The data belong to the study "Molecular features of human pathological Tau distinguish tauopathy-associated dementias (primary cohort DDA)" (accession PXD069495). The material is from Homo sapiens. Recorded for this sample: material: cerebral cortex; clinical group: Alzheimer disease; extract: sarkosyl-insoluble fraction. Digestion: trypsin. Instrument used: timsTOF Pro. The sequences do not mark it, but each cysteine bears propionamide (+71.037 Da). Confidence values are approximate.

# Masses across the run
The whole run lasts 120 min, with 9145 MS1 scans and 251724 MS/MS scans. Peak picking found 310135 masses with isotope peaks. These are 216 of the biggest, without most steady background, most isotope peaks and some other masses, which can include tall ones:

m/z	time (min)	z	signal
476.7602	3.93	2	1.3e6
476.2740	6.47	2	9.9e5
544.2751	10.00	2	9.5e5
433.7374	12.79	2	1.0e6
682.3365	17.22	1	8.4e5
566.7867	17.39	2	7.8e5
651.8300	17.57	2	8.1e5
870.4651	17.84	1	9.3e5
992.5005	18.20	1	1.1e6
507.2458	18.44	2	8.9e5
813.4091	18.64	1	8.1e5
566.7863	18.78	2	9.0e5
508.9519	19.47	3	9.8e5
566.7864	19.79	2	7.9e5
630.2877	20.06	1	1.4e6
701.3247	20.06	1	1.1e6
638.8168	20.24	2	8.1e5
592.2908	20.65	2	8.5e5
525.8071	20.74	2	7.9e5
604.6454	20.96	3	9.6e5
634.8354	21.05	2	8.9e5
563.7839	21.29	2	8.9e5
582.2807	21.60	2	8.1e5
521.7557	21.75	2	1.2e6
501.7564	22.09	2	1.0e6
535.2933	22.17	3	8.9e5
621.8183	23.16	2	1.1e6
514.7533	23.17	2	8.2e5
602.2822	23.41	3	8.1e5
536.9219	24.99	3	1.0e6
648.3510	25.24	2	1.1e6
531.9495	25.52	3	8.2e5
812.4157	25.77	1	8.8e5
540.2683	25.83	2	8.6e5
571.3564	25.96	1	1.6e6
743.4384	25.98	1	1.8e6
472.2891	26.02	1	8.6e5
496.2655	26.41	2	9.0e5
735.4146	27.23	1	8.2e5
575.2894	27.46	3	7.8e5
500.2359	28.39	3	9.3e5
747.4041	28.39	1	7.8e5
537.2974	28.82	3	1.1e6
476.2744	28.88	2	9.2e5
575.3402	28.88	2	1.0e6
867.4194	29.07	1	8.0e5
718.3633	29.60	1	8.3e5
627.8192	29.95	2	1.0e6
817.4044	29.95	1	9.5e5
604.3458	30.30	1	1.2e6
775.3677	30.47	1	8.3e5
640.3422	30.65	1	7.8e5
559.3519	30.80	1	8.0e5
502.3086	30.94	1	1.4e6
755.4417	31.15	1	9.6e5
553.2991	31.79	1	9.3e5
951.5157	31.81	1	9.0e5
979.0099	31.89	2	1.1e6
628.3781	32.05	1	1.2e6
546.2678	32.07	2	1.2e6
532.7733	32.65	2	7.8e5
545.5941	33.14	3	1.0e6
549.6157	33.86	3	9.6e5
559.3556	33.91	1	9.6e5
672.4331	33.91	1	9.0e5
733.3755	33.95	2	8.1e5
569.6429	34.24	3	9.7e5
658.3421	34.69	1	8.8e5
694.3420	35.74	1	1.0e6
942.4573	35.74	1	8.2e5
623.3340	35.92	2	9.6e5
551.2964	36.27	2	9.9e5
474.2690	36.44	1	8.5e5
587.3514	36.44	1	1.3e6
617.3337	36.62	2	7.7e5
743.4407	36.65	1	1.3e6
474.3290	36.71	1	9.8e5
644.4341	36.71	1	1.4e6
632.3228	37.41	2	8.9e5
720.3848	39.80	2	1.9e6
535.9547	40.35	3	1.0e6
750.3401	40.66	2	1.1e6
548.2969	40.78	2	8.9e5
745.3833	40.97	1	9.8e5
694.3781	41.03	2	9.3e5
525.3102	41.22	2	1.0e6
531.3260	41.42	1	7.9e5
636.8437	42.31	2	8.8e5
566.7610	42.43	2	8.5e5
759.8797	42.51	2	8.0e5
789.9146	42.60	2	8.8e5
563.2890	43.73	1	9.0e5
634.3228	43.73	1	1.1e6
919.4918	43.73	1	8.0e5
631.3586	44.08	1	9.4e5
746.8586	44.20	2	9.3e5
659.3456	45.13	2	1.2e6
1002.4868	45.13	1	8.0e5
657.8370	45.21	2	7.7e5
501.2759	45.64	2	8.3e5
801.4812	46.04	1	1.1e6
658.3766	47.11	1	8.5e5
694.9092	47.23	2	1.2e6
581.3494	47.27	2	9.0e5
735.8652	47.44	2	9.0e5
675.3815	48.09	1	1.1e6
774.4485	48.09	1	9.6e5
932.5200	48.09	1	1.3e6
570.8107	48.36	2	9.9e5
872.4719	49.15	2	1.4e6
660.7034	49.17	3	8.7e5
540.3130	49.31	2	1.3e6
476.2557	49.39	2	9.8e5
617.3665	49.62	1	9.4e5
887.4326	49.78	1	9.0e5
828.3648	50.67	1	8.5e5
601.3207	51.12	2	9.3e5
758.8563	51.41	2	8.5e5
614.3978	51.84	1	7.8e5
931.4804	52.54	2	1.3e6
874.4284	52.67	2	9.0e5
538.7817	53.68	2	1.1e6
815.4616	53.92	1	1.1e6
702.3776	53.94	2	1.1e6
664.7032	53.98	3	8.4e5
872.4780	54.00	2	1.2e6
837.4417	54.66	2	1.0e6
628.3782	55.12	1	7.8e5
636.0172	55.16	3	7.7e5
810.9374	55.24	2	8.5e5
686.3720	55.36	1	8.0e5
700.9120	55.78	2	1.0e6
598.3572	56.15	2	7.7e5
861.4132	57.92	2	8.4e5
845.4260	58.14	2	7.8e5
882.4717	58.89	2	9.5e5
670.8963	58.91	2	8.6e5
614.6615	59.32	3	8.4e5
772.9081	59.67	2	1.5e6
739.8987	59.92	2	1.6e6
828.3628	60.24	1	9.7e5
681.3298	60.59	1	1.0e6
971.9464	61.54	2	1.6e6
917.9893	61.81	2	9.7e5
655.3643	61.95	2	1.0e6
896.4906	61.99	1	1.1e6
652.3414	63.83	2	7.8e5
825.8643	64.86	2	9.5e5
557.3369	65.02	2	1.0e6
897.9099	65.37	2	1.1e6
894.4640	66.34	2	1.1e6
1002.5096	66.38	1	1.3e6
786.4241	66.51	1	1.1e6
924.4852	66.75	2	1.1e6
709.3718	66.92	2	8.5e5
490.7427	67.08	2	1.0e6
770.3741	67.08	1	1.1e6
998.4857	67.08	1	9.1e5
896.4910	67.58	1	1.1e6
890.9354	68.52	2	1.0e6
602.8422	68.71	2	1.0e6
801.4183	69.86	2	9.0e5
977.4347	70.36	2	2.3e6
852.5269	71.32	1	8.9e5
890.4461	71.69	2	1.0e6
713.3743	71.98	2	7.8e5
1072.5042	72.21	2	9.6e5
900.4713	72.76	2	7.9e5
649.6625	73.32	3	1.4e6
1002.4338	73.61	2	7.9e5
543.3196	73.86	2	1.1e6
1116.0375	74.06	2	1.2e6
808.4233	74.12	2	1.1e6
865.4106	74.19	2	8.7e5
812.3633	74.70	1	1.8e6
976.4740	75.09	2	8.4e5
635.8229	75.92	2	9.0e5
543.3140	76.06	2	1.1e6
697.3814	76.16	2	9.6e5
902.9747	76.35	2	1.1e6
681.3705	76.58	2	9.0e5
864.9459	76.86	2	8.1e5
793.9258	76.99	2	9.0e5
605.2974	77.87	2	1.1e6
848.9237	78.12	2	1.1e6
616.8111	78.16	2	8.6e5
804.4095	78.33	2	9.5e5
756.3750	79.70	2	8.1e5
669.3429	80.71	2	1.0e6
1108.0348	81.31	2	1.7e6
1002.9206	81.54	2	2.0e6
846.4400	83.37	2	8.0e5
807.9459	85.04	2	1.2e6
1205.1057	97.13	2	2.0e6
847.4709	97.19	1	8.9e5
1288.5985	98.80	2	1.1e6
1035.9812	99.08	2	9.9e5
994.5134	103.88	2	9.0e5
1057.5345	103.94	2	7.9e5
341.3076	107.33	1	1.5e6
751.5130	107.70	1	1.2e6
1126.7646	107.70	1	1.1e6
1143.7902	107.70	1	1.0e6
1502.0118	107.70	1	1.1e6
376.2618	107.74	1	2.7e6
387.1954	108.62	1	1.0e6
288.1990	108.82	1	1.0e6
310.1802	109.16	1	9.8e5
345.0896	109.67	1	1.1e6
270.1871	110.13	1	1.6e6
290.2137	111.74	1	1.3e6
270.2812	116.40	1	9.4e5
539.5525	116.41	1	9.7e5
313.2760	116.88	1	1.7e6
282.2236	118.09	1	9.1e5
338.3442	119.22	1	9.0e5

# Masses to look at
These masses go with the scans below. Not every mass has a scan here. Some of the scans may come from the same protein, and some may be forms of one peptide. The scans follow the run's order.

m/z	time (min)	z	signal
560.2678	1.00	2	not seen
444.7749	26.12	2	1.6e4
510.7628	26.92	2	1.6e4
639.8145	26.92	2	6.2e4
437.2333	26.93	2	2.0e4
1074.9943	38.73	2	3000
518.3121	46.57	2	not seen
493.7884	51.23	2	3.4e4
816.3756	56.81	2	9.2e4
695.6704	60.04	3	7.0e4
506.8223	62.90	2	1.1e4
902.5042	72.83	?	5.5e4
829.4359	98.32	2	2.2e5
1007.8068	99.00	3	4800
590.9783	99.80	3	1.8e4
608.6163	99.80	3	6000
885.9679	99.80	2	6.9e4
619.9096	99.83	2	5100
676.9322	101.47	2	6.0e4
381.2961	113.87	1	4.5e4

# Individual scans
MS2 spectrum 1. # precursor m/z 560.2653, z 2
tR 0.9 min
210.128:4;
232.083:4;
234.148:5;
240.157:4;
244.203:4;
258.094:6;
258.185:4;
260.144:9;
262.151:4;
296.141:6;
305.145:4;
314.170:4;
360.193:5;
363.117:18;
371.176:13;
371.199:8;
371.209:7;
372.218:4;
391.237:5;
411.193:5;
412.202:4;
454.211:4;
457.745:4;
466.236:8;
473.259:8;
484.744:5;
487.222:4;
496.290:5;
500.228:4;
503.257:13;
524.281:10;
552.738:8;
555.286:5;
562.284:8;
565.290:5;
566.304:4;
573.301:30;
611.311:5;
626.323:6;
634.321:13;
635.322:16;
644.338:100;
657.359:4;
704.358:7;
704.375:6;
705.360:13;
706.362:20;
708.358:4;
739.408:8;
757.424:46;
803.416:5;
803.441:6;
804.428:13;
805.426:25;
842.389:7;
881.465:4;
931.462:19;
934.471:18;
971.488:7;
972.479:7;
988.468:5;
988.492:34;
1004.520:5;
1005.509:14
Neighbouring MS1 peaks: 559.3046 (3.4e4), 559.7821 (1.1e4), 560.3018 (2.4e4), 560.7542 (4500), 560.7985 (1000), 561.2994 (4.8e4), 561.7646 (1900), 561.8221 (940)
First choice: MGCLATTHSK (confidence 0.99)
Protein: 4-aminobutyrate aminotransferase, mitochondrial (ABAT, P80404)
Peak annotations: y2 at 234.148, b3 at 363.117, y3 at 371.199, y8++ at 466.236, b9++ at 487.222, y5-H2O at 555.286, y5 at 573.301, y6-H2O at 626.323, y6 at 644.338, y7-H2O at 739.408, y7 at 757.424, y8 at 931.462, y9 at 988.492

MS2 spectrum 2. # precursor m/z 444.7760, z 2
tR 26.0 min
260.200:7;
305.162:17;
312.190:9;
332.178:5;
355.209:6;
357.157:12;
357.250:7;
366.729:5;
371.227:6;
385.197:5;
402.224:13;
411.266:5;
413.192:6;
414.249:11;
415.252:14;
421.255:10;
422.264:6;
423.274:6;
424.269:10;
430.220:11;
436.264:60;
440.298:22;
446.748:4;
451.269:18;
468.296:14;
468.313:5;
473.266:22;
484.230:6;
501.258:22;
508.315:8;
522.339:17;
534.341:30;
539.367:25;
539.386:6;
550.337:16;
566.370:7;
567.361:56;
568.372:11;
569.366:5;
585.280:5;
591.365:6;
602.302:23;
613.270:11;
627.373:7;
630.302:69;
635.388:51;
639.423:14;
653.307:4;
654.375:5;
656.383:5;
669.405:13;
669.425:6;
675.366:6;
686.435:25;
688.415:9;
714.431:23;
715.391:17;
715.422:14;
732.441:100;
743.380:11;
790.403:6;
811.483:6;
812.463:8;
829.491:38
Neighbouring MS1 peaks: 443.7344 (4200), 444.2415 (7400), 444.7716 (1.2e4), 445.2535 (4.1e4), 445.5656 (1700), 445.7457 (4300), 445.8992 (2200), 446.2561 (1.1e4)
First choice: RPTLVFR (confidence 0.99)
Protein: 4-aminobutyrate aminotransferase, mitochondrial (ABAT, P80404)
Peak annotations: y2-NH3 at 305.162, internal PTL at 312.190, b3 at 355.209, y6++ at 366.729, y3 at 421.255, p-NH3++ at 436.264, a4 at 440.298, b4-NH3 at 451.269, b4 at 468.296, y4 at 534.341, a5 at 539.367, b5-NH3 at 550.337, b5 at 567.361, y5 at 635.388, a6 at 686.435, b6 at 714.431, y6 at 732.441

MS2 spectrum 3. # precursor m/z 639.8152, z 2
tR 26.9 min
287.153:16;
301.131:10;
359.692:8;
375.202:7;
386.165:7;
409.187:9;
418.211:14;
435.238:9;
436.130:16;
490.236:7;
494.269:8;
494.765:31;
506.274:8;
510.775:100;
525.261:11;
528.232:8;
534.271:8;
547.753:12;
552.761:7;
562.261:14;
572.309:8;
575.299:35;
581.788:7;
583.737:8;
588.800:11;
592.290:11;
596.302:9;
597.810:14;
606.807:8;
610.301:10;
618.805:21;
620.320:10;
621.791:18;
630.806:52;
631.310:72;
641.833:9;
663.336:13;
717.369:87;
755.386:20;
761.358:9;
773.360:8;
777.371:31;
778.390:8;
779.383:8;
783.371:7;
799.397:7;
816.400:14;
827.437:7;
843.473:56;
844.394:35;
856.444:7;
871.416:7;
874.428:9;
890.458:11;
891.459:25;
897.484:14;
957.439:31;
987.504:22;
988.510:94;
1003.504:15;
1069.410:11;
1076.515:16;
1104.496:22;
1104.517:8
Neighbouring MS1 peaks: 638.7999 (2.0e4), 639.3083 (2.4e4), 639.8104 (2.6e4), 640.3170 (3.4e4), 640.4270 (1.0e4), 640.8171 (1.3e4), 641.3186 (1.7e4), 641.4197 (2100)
First choice: EEFRPNAPYR (confidence 0.99)
Protein: 4-aminobutyrate aminotransferase, mitochondrial (ABAT, P80404)
Peak annotations: y3-NH3 at 418.211, y3 at 435.238, y4 at 506.274, y8++ at 510.775, a4 at 534.271, b9++ at 552.761, b4 at 562.261, y9++ at 575.299, y5 at 620.320, p-H2O++ at 630.806, p-NH3++ at 631.310, y6 at 717.369, b6 at 773.360, a7 at 816.400, b7 at 844.394, y7-NH3 at 856.444, y8-NH3 at 1003.504, a9 at 1076.515, b9 at 1104.517

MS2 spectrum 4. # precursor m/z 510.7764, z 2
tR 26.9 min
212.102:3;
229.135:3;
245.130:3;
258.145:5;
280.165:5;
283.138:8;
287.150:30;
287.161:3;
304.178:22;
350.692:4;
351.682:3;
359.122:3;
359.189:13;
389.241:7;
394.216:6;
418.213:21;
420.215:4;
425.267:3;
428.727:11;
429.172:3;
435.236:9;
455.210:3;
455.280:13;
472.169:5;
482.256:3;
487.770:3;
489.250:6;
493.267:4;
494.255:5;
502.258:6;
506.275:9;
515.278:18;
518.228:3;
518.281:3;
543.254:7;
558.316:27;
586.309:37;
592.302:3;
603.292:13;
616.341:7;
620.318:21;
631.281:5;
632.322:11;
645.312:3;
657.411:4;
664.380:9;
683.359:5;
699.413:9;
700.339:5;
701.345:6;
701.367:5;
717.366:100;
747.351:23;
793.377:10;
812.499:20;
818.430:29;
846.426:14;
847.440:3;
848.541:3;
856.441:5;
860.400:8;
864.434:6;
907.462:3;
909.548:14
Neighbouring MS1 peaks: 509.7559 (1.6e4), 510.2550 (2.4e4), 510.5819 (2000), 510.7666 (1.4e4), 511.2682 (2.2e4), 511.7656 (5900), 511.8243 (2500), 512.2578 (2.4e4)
Against scan 3, this peptide measures about 258.08 Da lighter. Shared peaks include that scan's y3, y4, y5 and y6. Shifted by that mass: scan 3's b4 to 304.178 (b2 here), b6 to 515.278 (b4 here), b7 to 586.309 (b5 here), b9 to 846.426 (b7 here).
First choice: FRPNAPYR (confidence 0.99)
Protein: 4-aminobutyrate aminotransferase, mitochondrial (ABAT, P80404)
Peak annotations: internal PN at 212.102, y4-NH3++ at 245.130, b4++ at 258.145, b2-NH3 at 287.150, b2 at 304.178, y6++ at 359.189, y3-NH3 at 418.213, y7-NH3++ at 428.727, y3 at 435.236, y4-NH3 at 489.250, p-NH3++ at 502.258, y4 at 506.275, b4 at 515.278, a5 at 558.316, b5 at 586.309, y5-NH3 at 603.292, y5 at 620.318, b6 at 683.359, y6-NH3 at 700.339, y6 at 717.366, a7 at 818.430, b7 at 846.426, y7-NH3 at 856.441

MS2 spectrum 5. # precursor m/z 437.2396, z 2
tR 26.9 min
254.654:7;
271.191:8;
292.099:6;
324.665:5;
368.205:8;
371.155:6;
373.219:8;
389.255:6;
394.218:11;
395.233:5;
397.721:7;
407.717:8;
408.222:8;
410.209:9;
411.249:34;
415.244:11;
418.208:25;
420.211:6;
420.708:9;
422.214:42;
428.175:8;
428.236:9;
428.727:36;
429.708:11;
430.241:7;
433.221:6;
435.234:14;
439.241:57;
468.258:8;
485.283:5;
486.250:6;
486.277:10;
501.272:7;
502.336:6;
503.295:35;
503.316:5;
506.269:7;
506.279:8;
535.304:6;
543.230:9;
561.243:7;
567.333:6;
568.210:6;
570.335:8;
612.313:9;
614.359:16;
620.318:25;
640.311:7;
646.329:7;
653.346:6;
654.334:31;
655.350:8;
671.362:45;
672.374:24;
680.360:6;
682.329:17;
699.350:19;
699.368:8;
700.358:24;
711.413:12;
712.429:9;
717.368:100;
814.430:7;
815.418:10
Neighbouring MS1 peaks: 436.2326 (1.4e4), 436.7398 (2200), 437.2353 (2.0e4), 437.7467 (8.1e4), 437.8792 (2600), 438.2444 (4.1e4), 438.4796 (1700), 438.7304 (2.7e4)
Compared with scan 4, this peptide measures about 147.07 Da lighter. Recurring here: that scan's y3, y4, y5 and y6. Shifted by that mass: scan 4's b4 to 368.205 (b3 here), b5 to 439.241 (b4 here), b7 to 699.350 (b6 here).
First choice: RPNAPYR (confidence 0.98)
Protein: 4-aminobutyrate aminotransferase, mitochondrial (ABAT, P80404)
Peak annotations: b3 at 368.205, a4 at 411.249, y3-NH3 at 418.208, b4-NH3 at 422.214, p-H2O++ at 428.236, p-NH3++ at 428.727, y3 at 435.234, b4 at 439.241, y4 at 506.269, y5 at 620.318, a6 at 671.362, b6-NH3 at 682.329, b6 at 699.350, y6 at 717.368

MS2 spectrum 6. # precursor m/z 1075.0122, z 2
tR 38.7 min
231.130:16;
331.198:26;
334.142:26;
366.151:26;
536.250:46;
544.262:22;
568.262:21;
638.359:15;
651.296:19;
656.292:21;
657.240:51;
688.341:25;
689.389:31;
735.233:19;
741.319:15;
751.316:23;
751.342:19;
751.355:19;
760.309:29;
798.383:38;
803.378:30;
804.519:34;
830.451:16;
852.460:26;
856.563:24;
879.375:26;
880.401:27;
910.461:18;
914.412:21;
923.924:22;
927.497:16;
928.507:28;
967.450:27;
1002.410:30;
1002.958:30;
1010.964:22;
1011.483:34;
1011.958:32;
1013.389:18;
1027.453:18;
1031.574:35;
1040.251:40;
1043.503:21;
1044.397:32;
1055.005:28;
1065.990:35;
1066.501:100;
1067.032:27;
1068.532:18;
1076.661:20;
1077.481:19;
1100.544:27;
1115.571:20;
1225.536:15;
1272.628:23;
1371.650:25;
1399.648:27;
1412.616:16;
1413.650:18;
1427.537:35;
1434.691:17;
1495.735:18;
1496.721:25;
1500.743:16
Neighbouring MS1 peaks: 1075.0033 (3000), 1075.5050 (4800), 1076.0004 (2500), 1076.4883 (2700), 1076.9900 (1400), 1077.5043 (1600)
First choice: KHGCAFLVDEVQTGGGCTGK (confidence 0.90)
Protein: 4-aminobutyrate aminotransferase, mitochondrial (ABAT, P80404)
Peak annotations: y5 at 536.250, b5 at 568.262, y8 at 751.342, b15-H2O++ at 798.383, b8-NH3 at 910.461, b17-NH3++ at 914.412, b8 at 927.497, y19++ at 1010.964, p-NH3++ at 1066.501, y14 at 1434.691

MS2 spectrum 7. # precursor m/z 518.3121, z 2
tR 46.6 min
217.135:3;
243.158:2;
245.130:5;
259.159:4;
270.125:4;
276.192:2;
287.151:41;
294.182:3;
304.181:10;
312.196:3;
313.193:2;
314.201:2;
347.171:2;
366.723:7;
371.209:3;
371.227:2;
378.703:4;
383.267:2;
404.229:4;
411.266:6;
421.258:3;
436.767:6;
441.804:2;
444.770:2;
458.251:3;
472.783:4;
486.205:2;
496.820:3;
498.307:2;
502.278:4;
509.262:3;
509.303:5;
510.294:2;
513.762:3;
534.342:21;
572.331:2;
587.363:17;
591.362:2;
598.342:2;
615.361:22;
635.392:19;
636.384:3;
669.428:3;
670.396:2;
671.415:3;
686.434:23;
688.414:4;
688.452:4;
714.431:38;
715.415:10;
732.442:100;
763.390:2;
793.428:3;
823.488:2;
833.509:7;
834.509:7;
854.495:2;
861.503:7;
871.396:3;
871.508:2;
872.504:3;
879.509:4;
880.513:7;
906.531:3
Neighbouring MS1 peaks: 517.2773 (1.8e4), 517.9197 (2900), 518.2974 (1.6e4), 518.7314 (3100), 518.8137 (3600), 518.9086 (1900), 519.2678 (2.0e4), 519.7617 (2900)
Compared with scan 2, the neutral mass is about 147.07 Da heavier. The peaks in common include that scan's y3, y4, y5, y6 and y6++. Moved by the same mass: that scan's b3 to 502.278 (b4 here), b4 to 615.361 (b5 here), b5 to 714.431 (b6 here), b6 to 861.503 (b7 here).
First choice: FRPTLVFR (confidence 0.99)
Protein: 4-aminobutyrate aminotransferase, mitochondrial (ABAT, P80404)
Peak annotations: y4-NH3++ at 259.159, b2-NH3 at 287.151, b2 at 304.181, y6++ at 366.723, y3-NH3 at 404.229, y3 at 421.258, y7++ at 444.770, b4 at 502.278, p-H2O++ at 509.303, y4 at 534.342, a5 at 587.363, b5-NH3 at 598.342, b5 at 615.361, y5 at 635.392, a6 at 686.434, b6 at 714.431, y6-NH3 at 715.415, y6 at 732.442, a7 at 833.509, a7 M+1 at 834.509, b7 at 861.503, y7-NH3 at 871.508

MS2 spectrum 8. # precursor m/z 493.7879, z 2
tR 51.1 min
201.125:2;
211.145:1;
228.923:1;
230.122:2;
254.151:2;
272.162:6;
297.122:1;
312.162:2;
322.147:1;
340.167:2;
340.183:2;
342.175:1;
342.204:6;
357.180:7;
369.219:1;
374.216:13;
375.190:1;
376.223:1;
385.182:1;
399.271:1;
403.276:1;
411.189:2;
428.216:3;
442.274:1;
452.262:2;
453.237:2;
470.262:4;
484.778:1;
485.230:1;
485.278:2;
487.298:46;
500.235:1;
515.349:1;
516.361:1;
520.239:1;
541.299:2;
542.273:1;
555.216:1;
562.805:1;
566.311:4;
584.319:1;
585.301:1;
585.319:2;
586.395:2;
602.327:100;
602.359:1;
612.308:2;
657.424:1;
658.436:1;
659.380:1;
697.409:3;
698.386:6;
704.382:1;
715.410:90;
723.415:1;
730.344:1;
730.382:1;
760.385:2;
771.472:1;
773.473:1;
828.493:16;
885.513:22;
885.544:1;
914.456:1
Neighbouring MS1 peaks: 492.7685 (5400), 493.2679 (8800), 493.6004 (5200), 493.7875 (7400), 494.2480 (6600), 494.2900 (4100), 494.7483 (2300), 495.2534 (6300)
First choice: TGLLDLQAR (confidence 0.99)
Protein: 4-aminobutyrate aminotransferase, mitochondrial (ABAT, P80404)
Peak annotations: b3-H2O at 254.151, b3 at 272.162, internal LLD at 342.204, internal DLQ at 357.180, y3 at 374.216, internal DLQA at 428.216, internal LDLQ at 470.262, p-H2O++ at 484.778, p-NH3++ at 485.278, y4 at 487.298, y5-H2O at 584.319, y5-NH3 at 585.301, y5 at 602.327, y6-NH3 at 698.386, y6 at 715.410, y7 at 828.493, y8 at 885.513

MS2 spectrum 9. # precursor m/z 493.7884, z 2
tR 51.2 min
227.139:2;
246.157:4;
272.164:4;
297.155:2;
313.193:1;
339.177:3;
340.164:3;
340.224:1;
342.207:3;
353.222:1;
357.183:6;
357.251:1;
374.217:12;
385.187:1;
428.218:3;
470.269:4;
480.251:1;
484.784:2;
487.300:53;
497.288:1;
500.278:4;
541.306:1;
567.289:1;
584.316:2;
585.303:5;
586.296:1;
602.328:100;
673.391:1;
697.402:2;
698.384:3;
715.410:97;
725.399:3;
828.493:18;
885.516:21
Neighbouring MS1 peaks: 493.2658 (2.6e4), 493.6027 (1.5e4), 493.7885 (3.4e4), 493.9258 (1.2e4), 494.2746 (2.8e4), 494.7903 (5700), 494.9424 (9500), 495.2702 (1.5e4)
Same precursor as scan 8 and at about the same time. The peaks in common include scan 8's b3, y3, y4, y5, y6, y7 and y8.
First choice: TGLLDLQAR (confidence 0.99)
Protein: 4-aminobutyrate aminotransferase, mitochondrial (ABAT, P80404)
Peak annotations: y2 at 246.157, b3 at 272.164, y3-NH3 at 357.183, y3 at 374.217, internal DLQA at 428.218, y4-NH3 at 470.269, p-H2O++ at 484.784, y4 at 487.300, b5 at 500.278, y5-H2O at 584.316, y5-NH3 at 585.303, y5 at 602.328, y6-H2O at 697.402, y6-NH3 at 698.384, y6 at 715.410, y7 at 828.493, y8 at 885.516

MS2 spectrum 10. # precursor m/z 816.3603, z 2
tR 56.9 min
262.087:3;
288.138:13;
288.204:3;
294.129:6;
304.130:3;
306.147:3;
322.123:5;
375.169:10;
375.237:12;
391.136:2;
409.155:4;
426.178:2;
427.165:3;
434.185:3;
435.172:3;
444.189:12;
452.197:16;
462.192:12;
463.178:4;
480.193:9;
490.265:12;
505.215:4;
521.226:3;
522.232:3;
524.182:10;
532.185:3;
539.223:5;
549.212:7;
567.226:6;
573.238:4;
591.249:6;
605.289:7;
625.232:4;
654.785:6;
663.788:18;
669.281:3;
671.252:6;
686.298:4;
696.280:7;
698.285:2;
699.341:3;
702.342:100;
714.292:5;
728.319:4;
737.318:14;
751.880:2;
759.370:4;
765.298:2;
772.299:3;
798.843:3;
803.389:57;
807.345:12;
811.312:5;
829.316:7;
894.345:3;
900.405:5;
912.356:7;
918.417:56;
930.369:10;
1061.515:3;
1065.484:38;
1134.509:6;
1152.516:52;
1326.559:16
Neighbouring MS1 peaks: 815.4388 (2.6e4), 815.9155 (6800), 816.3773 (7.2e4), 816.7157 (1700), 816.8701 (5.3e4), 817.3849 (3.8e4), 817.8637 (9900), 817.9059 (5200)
First choice: GTFCSFDTPDDSIR (confidence 0.99)
Protein: 4-aminobutyrate aminotransferase, mitochondrial (ABAT, P80404)
Peak annotations: internal CS at 262.087, b3-H2O at 288.138, y2 at 288.204, internal FC-CO at 294.129, b3 at 306.147, internal FC at 322.123, y3 at 375.237, internal FCS at 409.155, a4 at 452.197, b4 at 480.193, y4 at 490.265, internal CSFD at 524.182, b5-H2O at 549.212, b5 at 567.226, y5 at 605.289, y11-H2O++ at 654.785, y11++ at 663.788, a6 at 686.298, b6-H2O at 696.280, y6 at 702.342, b6 at 714.292, y12-H2O++ at 728.319, y12++ at 737.318, y7 at 803.389, p-H2O++ at 807.345, b7-H2O at 811.312, b7 at 829.316, y8-H2O at 900.405, b8-H2O at 912.356, y8 at 918.417, b8 at 930.369, y9 at 1065.484, y10-H2O at 1134.509, y10 at 1152.516, y11 at 1326.559

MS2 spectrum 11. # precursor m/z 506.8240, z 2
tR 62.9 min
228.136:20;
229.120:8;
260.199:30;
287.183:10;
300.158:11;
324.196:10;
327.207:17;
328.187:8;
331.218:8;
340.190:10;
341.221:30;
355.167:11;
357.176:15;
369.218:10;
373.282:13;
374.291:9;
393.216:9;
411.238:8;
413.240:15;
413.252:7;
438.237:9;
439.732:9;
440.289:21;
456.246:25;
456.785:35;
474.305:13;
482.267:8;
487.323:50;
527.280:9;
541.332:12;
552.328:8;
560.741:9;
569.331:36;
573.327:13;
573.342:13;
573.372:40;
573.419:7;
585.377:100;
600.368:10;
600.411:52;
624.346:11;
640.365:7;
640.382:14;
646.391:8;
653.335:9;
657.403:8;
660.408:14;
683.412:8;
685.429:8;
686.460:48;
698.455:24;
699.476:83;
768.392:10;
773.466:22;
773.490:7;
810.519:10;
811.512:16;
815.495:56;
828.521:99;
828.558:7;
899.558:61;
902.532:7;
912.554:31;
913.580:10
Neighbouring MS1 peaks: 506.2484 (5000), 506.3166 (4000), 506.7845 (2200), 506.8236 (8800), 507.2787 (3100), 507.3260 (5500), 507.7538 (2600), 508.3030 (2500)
First choice: LAEVINIIK (confidence 0.99)
Protein: 4-aminobutyrate aminotransferase, mitochondrial (ABAT, P80404)
Peak annotations: y2 at 260.199, internal AEV at 300.158, internal INI at 341.221, y3 at 373.282, b4 at 413.240, internal VINI at 440.289, internal EVIN at 456.246, y4 at 487.323, y5 at 600.411, b6 at 640.365, y6 at 699.476, y7-H2O at 810.519, y7 at 828.521, y8 at 899.558

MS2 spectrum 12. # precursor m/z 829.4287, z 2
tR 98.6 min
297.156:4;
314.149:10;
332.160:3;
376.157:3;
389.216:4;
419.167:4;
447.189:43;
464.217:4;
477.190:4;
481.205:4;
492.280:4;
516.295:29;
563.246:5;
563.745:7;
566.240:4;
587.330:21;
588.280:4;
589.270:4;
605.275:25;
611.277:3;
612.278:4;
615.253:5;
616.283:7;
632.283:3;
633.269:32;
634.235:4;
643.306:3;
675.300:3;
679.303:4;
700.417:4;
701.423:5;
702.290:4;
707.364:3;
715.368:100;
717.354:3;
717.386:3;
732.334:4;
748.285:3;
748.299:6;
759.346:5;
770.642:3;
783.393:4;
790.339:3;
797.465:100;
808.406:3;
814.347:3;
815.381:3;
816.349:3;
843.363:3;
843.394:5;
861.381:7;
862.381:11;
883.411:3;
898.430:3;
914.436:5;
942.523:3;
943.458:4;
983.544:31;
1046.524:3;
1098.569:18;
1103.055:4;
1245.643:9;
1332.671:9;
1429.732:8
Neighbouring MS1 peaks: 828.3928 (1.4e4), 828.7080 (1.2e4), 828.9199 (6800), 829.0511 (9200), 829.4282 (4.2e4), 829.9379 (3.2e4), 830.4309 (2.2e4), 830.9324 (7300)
First choice: DIPSFDWPIAPFPR (confidence 0.99)
Protein: 4-aminobutyrate aminotransferase, mitochondrial (ABAT, P80404)
Peak annotations: internal PSF-H2O at 314.149, internal PSF at 332.160, internal PSFD at 447.189, y8++ at 492.280, y4 at 516.295, y5 at 587.330, internal PSFDW at 633.269, b6 at 675.300, y6 at 700.417, y12++ at 715.368, y7 at 797.465, b7-H2O at 843.363, b7 at 861.381, y8 at 983.544, y9 at 1098.569, y10 at 1245.643, y11 at 1332.671, y12 at 1429.732

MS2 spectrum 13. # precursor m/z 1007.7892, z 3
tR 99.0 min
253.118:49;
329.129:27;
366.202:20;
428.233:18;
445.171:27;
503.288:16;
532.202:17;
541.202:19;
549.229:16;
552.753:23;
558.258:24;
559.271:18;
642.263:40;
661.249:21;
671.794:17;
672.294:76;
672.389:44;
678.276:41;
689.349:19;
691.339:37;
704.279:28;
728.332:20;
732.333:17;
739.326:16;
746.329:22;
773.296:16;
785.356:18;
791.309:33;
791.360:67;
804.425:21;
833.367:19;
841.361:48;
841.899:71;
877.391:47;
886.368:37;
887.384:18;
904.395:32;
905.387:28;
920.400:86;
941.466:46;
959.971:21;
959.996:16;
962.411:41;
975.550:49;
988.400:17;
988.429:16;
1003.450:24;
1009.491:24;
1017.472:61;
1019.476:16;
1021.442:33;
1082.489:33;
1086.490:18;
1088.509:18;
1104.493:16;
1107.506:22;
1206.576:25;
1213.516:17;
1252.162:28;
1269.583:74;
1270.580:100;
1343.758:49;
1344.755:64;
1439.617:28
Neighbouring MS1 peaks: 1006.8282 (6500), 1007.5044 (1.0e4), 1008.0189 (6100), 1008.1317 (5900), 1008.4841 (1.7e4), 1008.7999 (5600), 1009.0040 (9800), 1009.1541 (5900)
First choice: GFSQEELETCMINQAPGCPDYSILSF (confidence 0.90)
Protein: 4-aminobutyrate aminotransferase, mitochondrial (ABAT, P80404)
Peak annotations: y2 at 253.118, internal PGC at 329.129, y3 at 366.202, b5-NH3 at 532.202, b5 at 549.229, b6-NH3 at 661.249, b6 at 678.276, internal PDYSIL at 689.349, b7 at 791.360, b8 at 920.400, y8 at 941.466, b9-H2O at 1003.450, b9 at 1021.442, y11 at 1269.583, y11 M+1 at 1270.580, b12 at 1439.617

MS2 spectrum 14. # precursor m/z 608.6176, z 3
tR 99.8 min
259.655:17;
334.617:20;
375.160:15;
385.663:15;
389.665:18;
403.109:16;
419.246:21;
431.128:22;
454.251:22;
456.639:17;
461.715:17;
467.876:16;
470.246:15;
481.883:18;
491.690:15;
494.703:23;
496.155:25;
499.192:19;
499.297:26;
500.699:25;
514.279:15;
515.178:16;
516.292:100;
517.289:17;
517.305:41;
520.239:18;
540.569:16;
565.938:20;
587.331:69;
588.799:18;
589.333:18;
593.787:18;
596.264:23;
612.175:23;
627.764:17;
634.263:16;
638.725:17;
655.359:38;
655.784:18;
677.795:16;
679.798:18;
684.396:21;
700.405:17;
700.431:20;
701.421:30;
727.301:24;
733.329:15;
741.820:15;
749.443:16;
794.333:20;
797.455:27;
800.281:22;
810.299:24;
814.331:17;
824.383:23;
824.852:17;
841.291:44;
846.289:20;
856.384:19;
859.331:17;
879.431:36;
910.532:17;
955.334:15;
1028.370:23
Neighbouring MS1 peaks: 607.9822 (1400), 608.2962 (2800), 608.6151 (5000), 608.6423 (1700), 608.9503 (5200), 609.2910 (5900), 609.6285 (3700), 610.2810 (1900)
Relative to scan 12, this peptide measures about 165.99 Da heavier. Recurring here: that scan's y4, y5, y6 and y7. Moved by the same mass: that scan's b6 to 841.291 (b7 here).
First choice: IDIPSFDWPIAPFPR with an iron(III) ion in place of three protons (+52.911 Da) (unlocalised) (confidence 0.90)
Protein: 4-aminobutyrate aminotransferase, mitochondrial (ABAT, P80404)
Peak annotations: y3 at 419.246, y4 at 516.292, y5 at 587.331, y6 at 700.405, y12++ at 741.820, y7 at 797.455, b7 at 841.291

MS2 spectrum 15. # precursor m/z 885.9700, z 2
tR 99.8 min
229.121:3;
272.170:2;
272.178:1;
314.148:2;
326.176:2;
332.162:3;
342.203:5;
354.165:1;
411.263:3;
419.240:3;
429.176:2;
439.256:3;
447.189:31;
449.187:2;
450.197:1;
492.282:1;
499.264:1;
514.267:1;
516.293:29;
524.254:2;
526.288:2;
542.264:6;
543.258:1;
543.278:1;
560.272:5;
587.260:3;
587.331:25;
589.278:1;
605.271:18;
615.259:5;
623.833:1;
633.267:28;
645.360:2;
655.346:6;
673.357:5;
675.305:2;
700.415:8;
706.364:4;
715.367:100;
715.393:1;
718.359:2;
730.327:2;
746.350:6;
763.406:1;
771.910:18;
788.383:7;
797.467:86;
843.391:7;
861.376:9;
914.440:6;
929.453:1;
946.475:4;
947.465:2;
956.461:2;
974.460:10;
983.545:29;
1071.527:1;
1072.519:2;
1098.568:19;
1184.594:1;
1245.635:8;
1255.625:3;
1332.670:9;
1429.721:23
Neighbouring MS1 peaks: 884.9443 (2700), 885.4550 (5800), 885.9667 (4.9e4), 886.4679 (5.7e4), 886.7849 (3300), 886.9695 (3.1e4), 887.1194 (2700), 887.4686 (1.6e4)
Relative to scan 14, this peptide measures about 52.91 Da lighter. The peaks in common include that scan's y3, y4, y5, y6 and y7. Moved by the same mass, divided by the ion's charge: scan 14's b7 to 788.383, y12++ to 715.367.
First choice: IDIPSFDWPIAPFPR (confidence 0.99)
Protein: 4-aminobutyrate aminotransferase, mitochondrial (ABAT, P80404)
Peak annotations: b2 at 229.121, y2 at 272.170, internal PSF-H2O at 314.148, internal PSF at 332.162, b3 at 342.203, a4 at 411.263, y3 at 419.240, b4 at 439.256, internal PSFD at 447.189, y8++ at 492.282, y4-NH3 at 499.264, y4 at 516.293, b5 at 526.288, y5 at 587.331, internal PSFDW at 633.267, a6 at 645.360, b6-H2O at 655.346, b6 at 673.357, y6 at 700.415, y12-H2O++ at 706.364, y12++ at 715.367, y13++ at 771.910, b7 at 788.383, y7 at 797.467, b8-H2O at 956.461, b8 at 974.460, y8 at 983.545, b9 at 1071.527, y9 at 1098.568, b10 at 1184.594, y10 at 1245.635, b11 at 1255.625, y11 at 1332.670, y12 at 1429.721

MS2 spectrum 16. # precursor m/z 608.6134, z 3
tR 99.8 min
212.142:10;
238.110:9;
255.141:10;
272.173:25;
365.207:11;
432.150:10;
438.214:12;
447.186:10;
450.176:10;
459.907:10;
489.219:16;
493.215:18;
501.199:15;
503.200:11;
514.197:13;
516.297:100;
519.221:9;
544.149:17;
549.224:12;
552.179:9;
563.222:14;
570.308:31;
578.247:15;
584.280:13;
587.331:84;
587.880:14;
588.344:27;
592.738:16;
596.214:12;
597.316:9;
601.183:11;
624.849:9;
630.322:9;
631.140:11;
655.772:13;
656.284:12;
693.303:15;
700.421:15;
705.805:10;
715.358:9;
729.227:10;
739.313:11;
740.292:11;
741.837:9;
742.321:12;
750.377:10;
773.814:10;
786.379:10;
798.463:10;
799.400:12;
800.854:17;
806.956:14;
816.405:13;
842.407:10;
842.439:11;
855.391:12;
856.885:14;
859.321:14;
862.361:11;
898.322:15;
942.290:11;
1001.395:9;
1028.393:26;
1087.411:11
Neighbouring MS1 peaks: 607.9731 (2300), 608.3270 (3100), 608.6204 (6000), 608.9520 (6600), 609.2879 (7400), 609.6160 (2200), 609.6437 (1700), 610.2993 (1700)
First choice: IDIPSFDWPIAPFPR, carrying an iron(III) ion in place of three protons (+52.911 Da) at an undetermined site (confidence 0.40)
Protein: 4-aminobutyrate aminotransferase, mitochondrial (ABAT, P80404), if the peptide is right
Peak annotations: y2-NH3 at 255.141, y2 at 272.173, y4 at 516.297, y5-NH3 at 570.308, y5 at 587.331, y11++ at 693.303, y6 at 700.421, y12++ at 741.837

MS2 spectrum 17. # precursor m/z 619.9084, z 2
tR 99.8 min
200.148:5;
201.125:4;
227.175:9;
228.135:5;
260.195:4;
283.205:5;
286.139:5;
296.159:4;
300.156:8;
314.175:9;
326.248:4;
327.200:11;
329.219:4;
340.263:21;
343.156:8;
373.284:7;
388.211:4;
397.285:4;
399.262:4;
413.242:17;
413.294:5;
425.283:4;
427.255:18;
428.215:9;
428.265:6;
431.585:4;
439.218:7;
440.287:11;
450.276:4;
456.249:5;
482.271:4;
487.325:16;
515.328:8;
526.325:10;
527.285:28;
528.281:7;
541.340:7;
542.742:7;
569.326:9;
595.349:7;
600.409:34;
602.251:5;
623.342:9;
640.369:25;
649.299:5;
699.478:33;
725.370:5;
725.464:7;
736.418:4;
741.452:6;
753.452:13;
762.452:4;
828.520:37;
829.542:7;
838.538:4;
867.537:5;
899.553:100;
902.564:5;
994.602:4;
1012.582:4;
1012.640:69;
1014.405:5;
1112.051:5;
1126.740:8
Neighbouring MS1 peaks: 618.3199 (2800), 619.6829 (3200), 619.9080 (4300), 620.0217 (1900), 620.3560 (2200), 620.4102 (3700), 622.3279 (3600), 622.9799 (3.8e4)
Compared with scan 11, this peptide measures about 226.17 Da heavier. Shared peaks include that scan's y2, y3, y4, y5, y6, y7 and y8.
First choice: LLLAEVINIIK (confidence 0.99)
Protein: 4-aminobutyrate aminotransferase, mitochondrial (ABAT, P80404)
Peak annotations: b2 at 227.175, internal IN at 228.135, y2 at 260.195, internal AEV at 300.156, internal VIN at 327.200, b3 at 340.263, y3 at 373.284, internal LAEV at 413.242, internal LLAE at 427.255, internal VINI at 440.287, y8++ at 450.276, internal EVIN at 456.249, y4 at 487.325, y5 at 600.409, y6 at 699.478, y7 at 828.520, y8 at 899.553, y9 at 1012.640

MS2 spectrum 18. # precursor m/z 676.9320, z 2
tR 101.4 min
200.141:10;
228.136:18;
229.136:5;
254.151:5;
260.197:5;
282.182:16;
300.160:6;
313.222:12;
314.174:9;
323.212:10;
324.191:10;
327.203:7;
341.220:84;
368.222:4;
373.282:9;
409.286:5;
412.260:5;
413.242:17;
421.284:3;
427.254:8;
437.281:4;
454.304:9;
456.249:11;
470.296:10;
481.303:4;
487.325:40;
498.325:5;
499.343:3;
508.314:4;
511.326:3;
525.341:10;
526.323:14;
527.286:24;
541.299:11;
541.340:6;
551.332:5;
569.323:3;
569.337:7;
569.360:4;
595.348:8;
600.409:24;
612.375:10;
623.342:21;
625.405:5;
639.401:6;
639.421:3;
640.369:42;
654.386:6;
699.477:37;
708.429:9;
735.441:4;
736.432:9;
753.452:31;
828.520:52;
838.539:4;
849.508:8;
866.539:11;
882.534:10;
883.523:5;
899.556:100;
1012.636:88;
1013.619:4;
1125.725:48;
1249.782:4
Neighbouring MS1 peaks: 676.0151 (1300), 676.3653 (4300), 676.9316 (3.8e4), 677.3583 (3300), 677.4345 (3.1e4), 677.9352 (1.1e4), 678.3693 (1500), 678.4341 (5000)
Against scan 17, the neutral mass is about 114.05 Da heavier. Shared peaks include scan 17's y2, y3, y4, y5, y6, y7, y8 and y9. Shifted by that mass: that scan's b2 to 341.220 (b3 here), b3 to 454.304 (b4 here).
First choice: NLLLAEVINIIK (confidence 0.99)
Protein: 4-aminobutyrate aminotransferase, mitochondrial (ABAT, P80404)
Peak annotations: a2 at 200.141, b2 at 228.136, y2 at 260.197, a3 at 313.222, internal LAE at 314.174, b3-H2O at 323.212, b3-NH3 at 324.191, internal VIN at 327.203, b3 at 341.220, y3 at 373.282, internal LAEV at 413.242, internal LLAE at 427.254, b4-NH3 at 437.281, b4 at 454.304, internal EVIN at 456.249, y4-NH3 at 470.296, y4 at 487.325, b5-NH3 at 508.314, b5 at 525.341, y5 at 600.409, b6 at 654.386, y6 at 699.477, b7-H2O at 735.441, b7-NH3 at 736.432, b7 at 753.452, y7 at 828.520, a8 at 838.539, b8-NH3 at 849.508, b8 at 866.539, y8-NH3 at 882.534, y8 at 899.556, y9 at 1012.636, y10 at 1125.725

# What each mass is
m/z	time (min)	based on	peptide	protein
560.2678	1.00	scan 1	MGCLATTHSK	ABAT
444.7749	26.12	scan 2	RPTLVFR	ABAT
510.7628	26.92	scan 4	FRPNAPYR	ABAT
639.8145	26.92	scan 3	EEFRPNAPYR	ABAT
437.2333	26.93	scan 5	RPNAPYR	ABAT
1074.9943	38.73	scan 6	KHGCAFLVDEVQTGGGCTGK	ABAT
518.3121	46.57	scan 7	FRPTLVFR	ABAT
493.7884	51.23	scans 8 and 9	TGLLDLQAR	ABAT
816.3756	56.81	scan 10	GTFCSFDTPDDSIR	ABAT
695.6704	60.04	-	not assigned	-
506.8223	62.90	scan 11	LAEVINIIK	ABAT
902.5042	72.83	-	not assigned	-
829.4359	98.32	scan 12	DIPSFDWPIAPFPR	ABAT
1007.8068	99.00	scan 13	GFSQEELETCMINQAPGCPDYSILSF	ABAT
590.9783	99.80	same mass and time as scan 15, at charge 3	IDIPSFDWPIAPFPR	ABAT
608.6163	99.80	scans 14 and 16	IDIPSFDWPIAPFPR, carrying an iron(III) ion in place of three protons (+52.911 Da) at an undetermined site	ABAT
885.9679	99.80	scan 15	IDIPSFDWPIAPFPR	ABAT
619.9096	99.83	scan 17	LLLAEVINIIK	ABAT
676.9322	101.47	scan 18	NLLLAEVINIIK	ABAT
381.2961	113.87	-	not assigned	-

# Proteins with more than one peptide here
- Scans 1, 2, 3, 4, 5, 6, 7, 8, 9, 10, 11, 12, 13, 14, 15, 17 and 18: 15 peptides of 4-aminobutyrate aminotransferase, mitochondrial (ABAT, P80404). These scans cover residues 188-213, 222-231, 236-250, 318-337, 368-377, 389-400, 417-425, 437-450 and 474-481 of its 500 residues. Scan 16 may belong here too.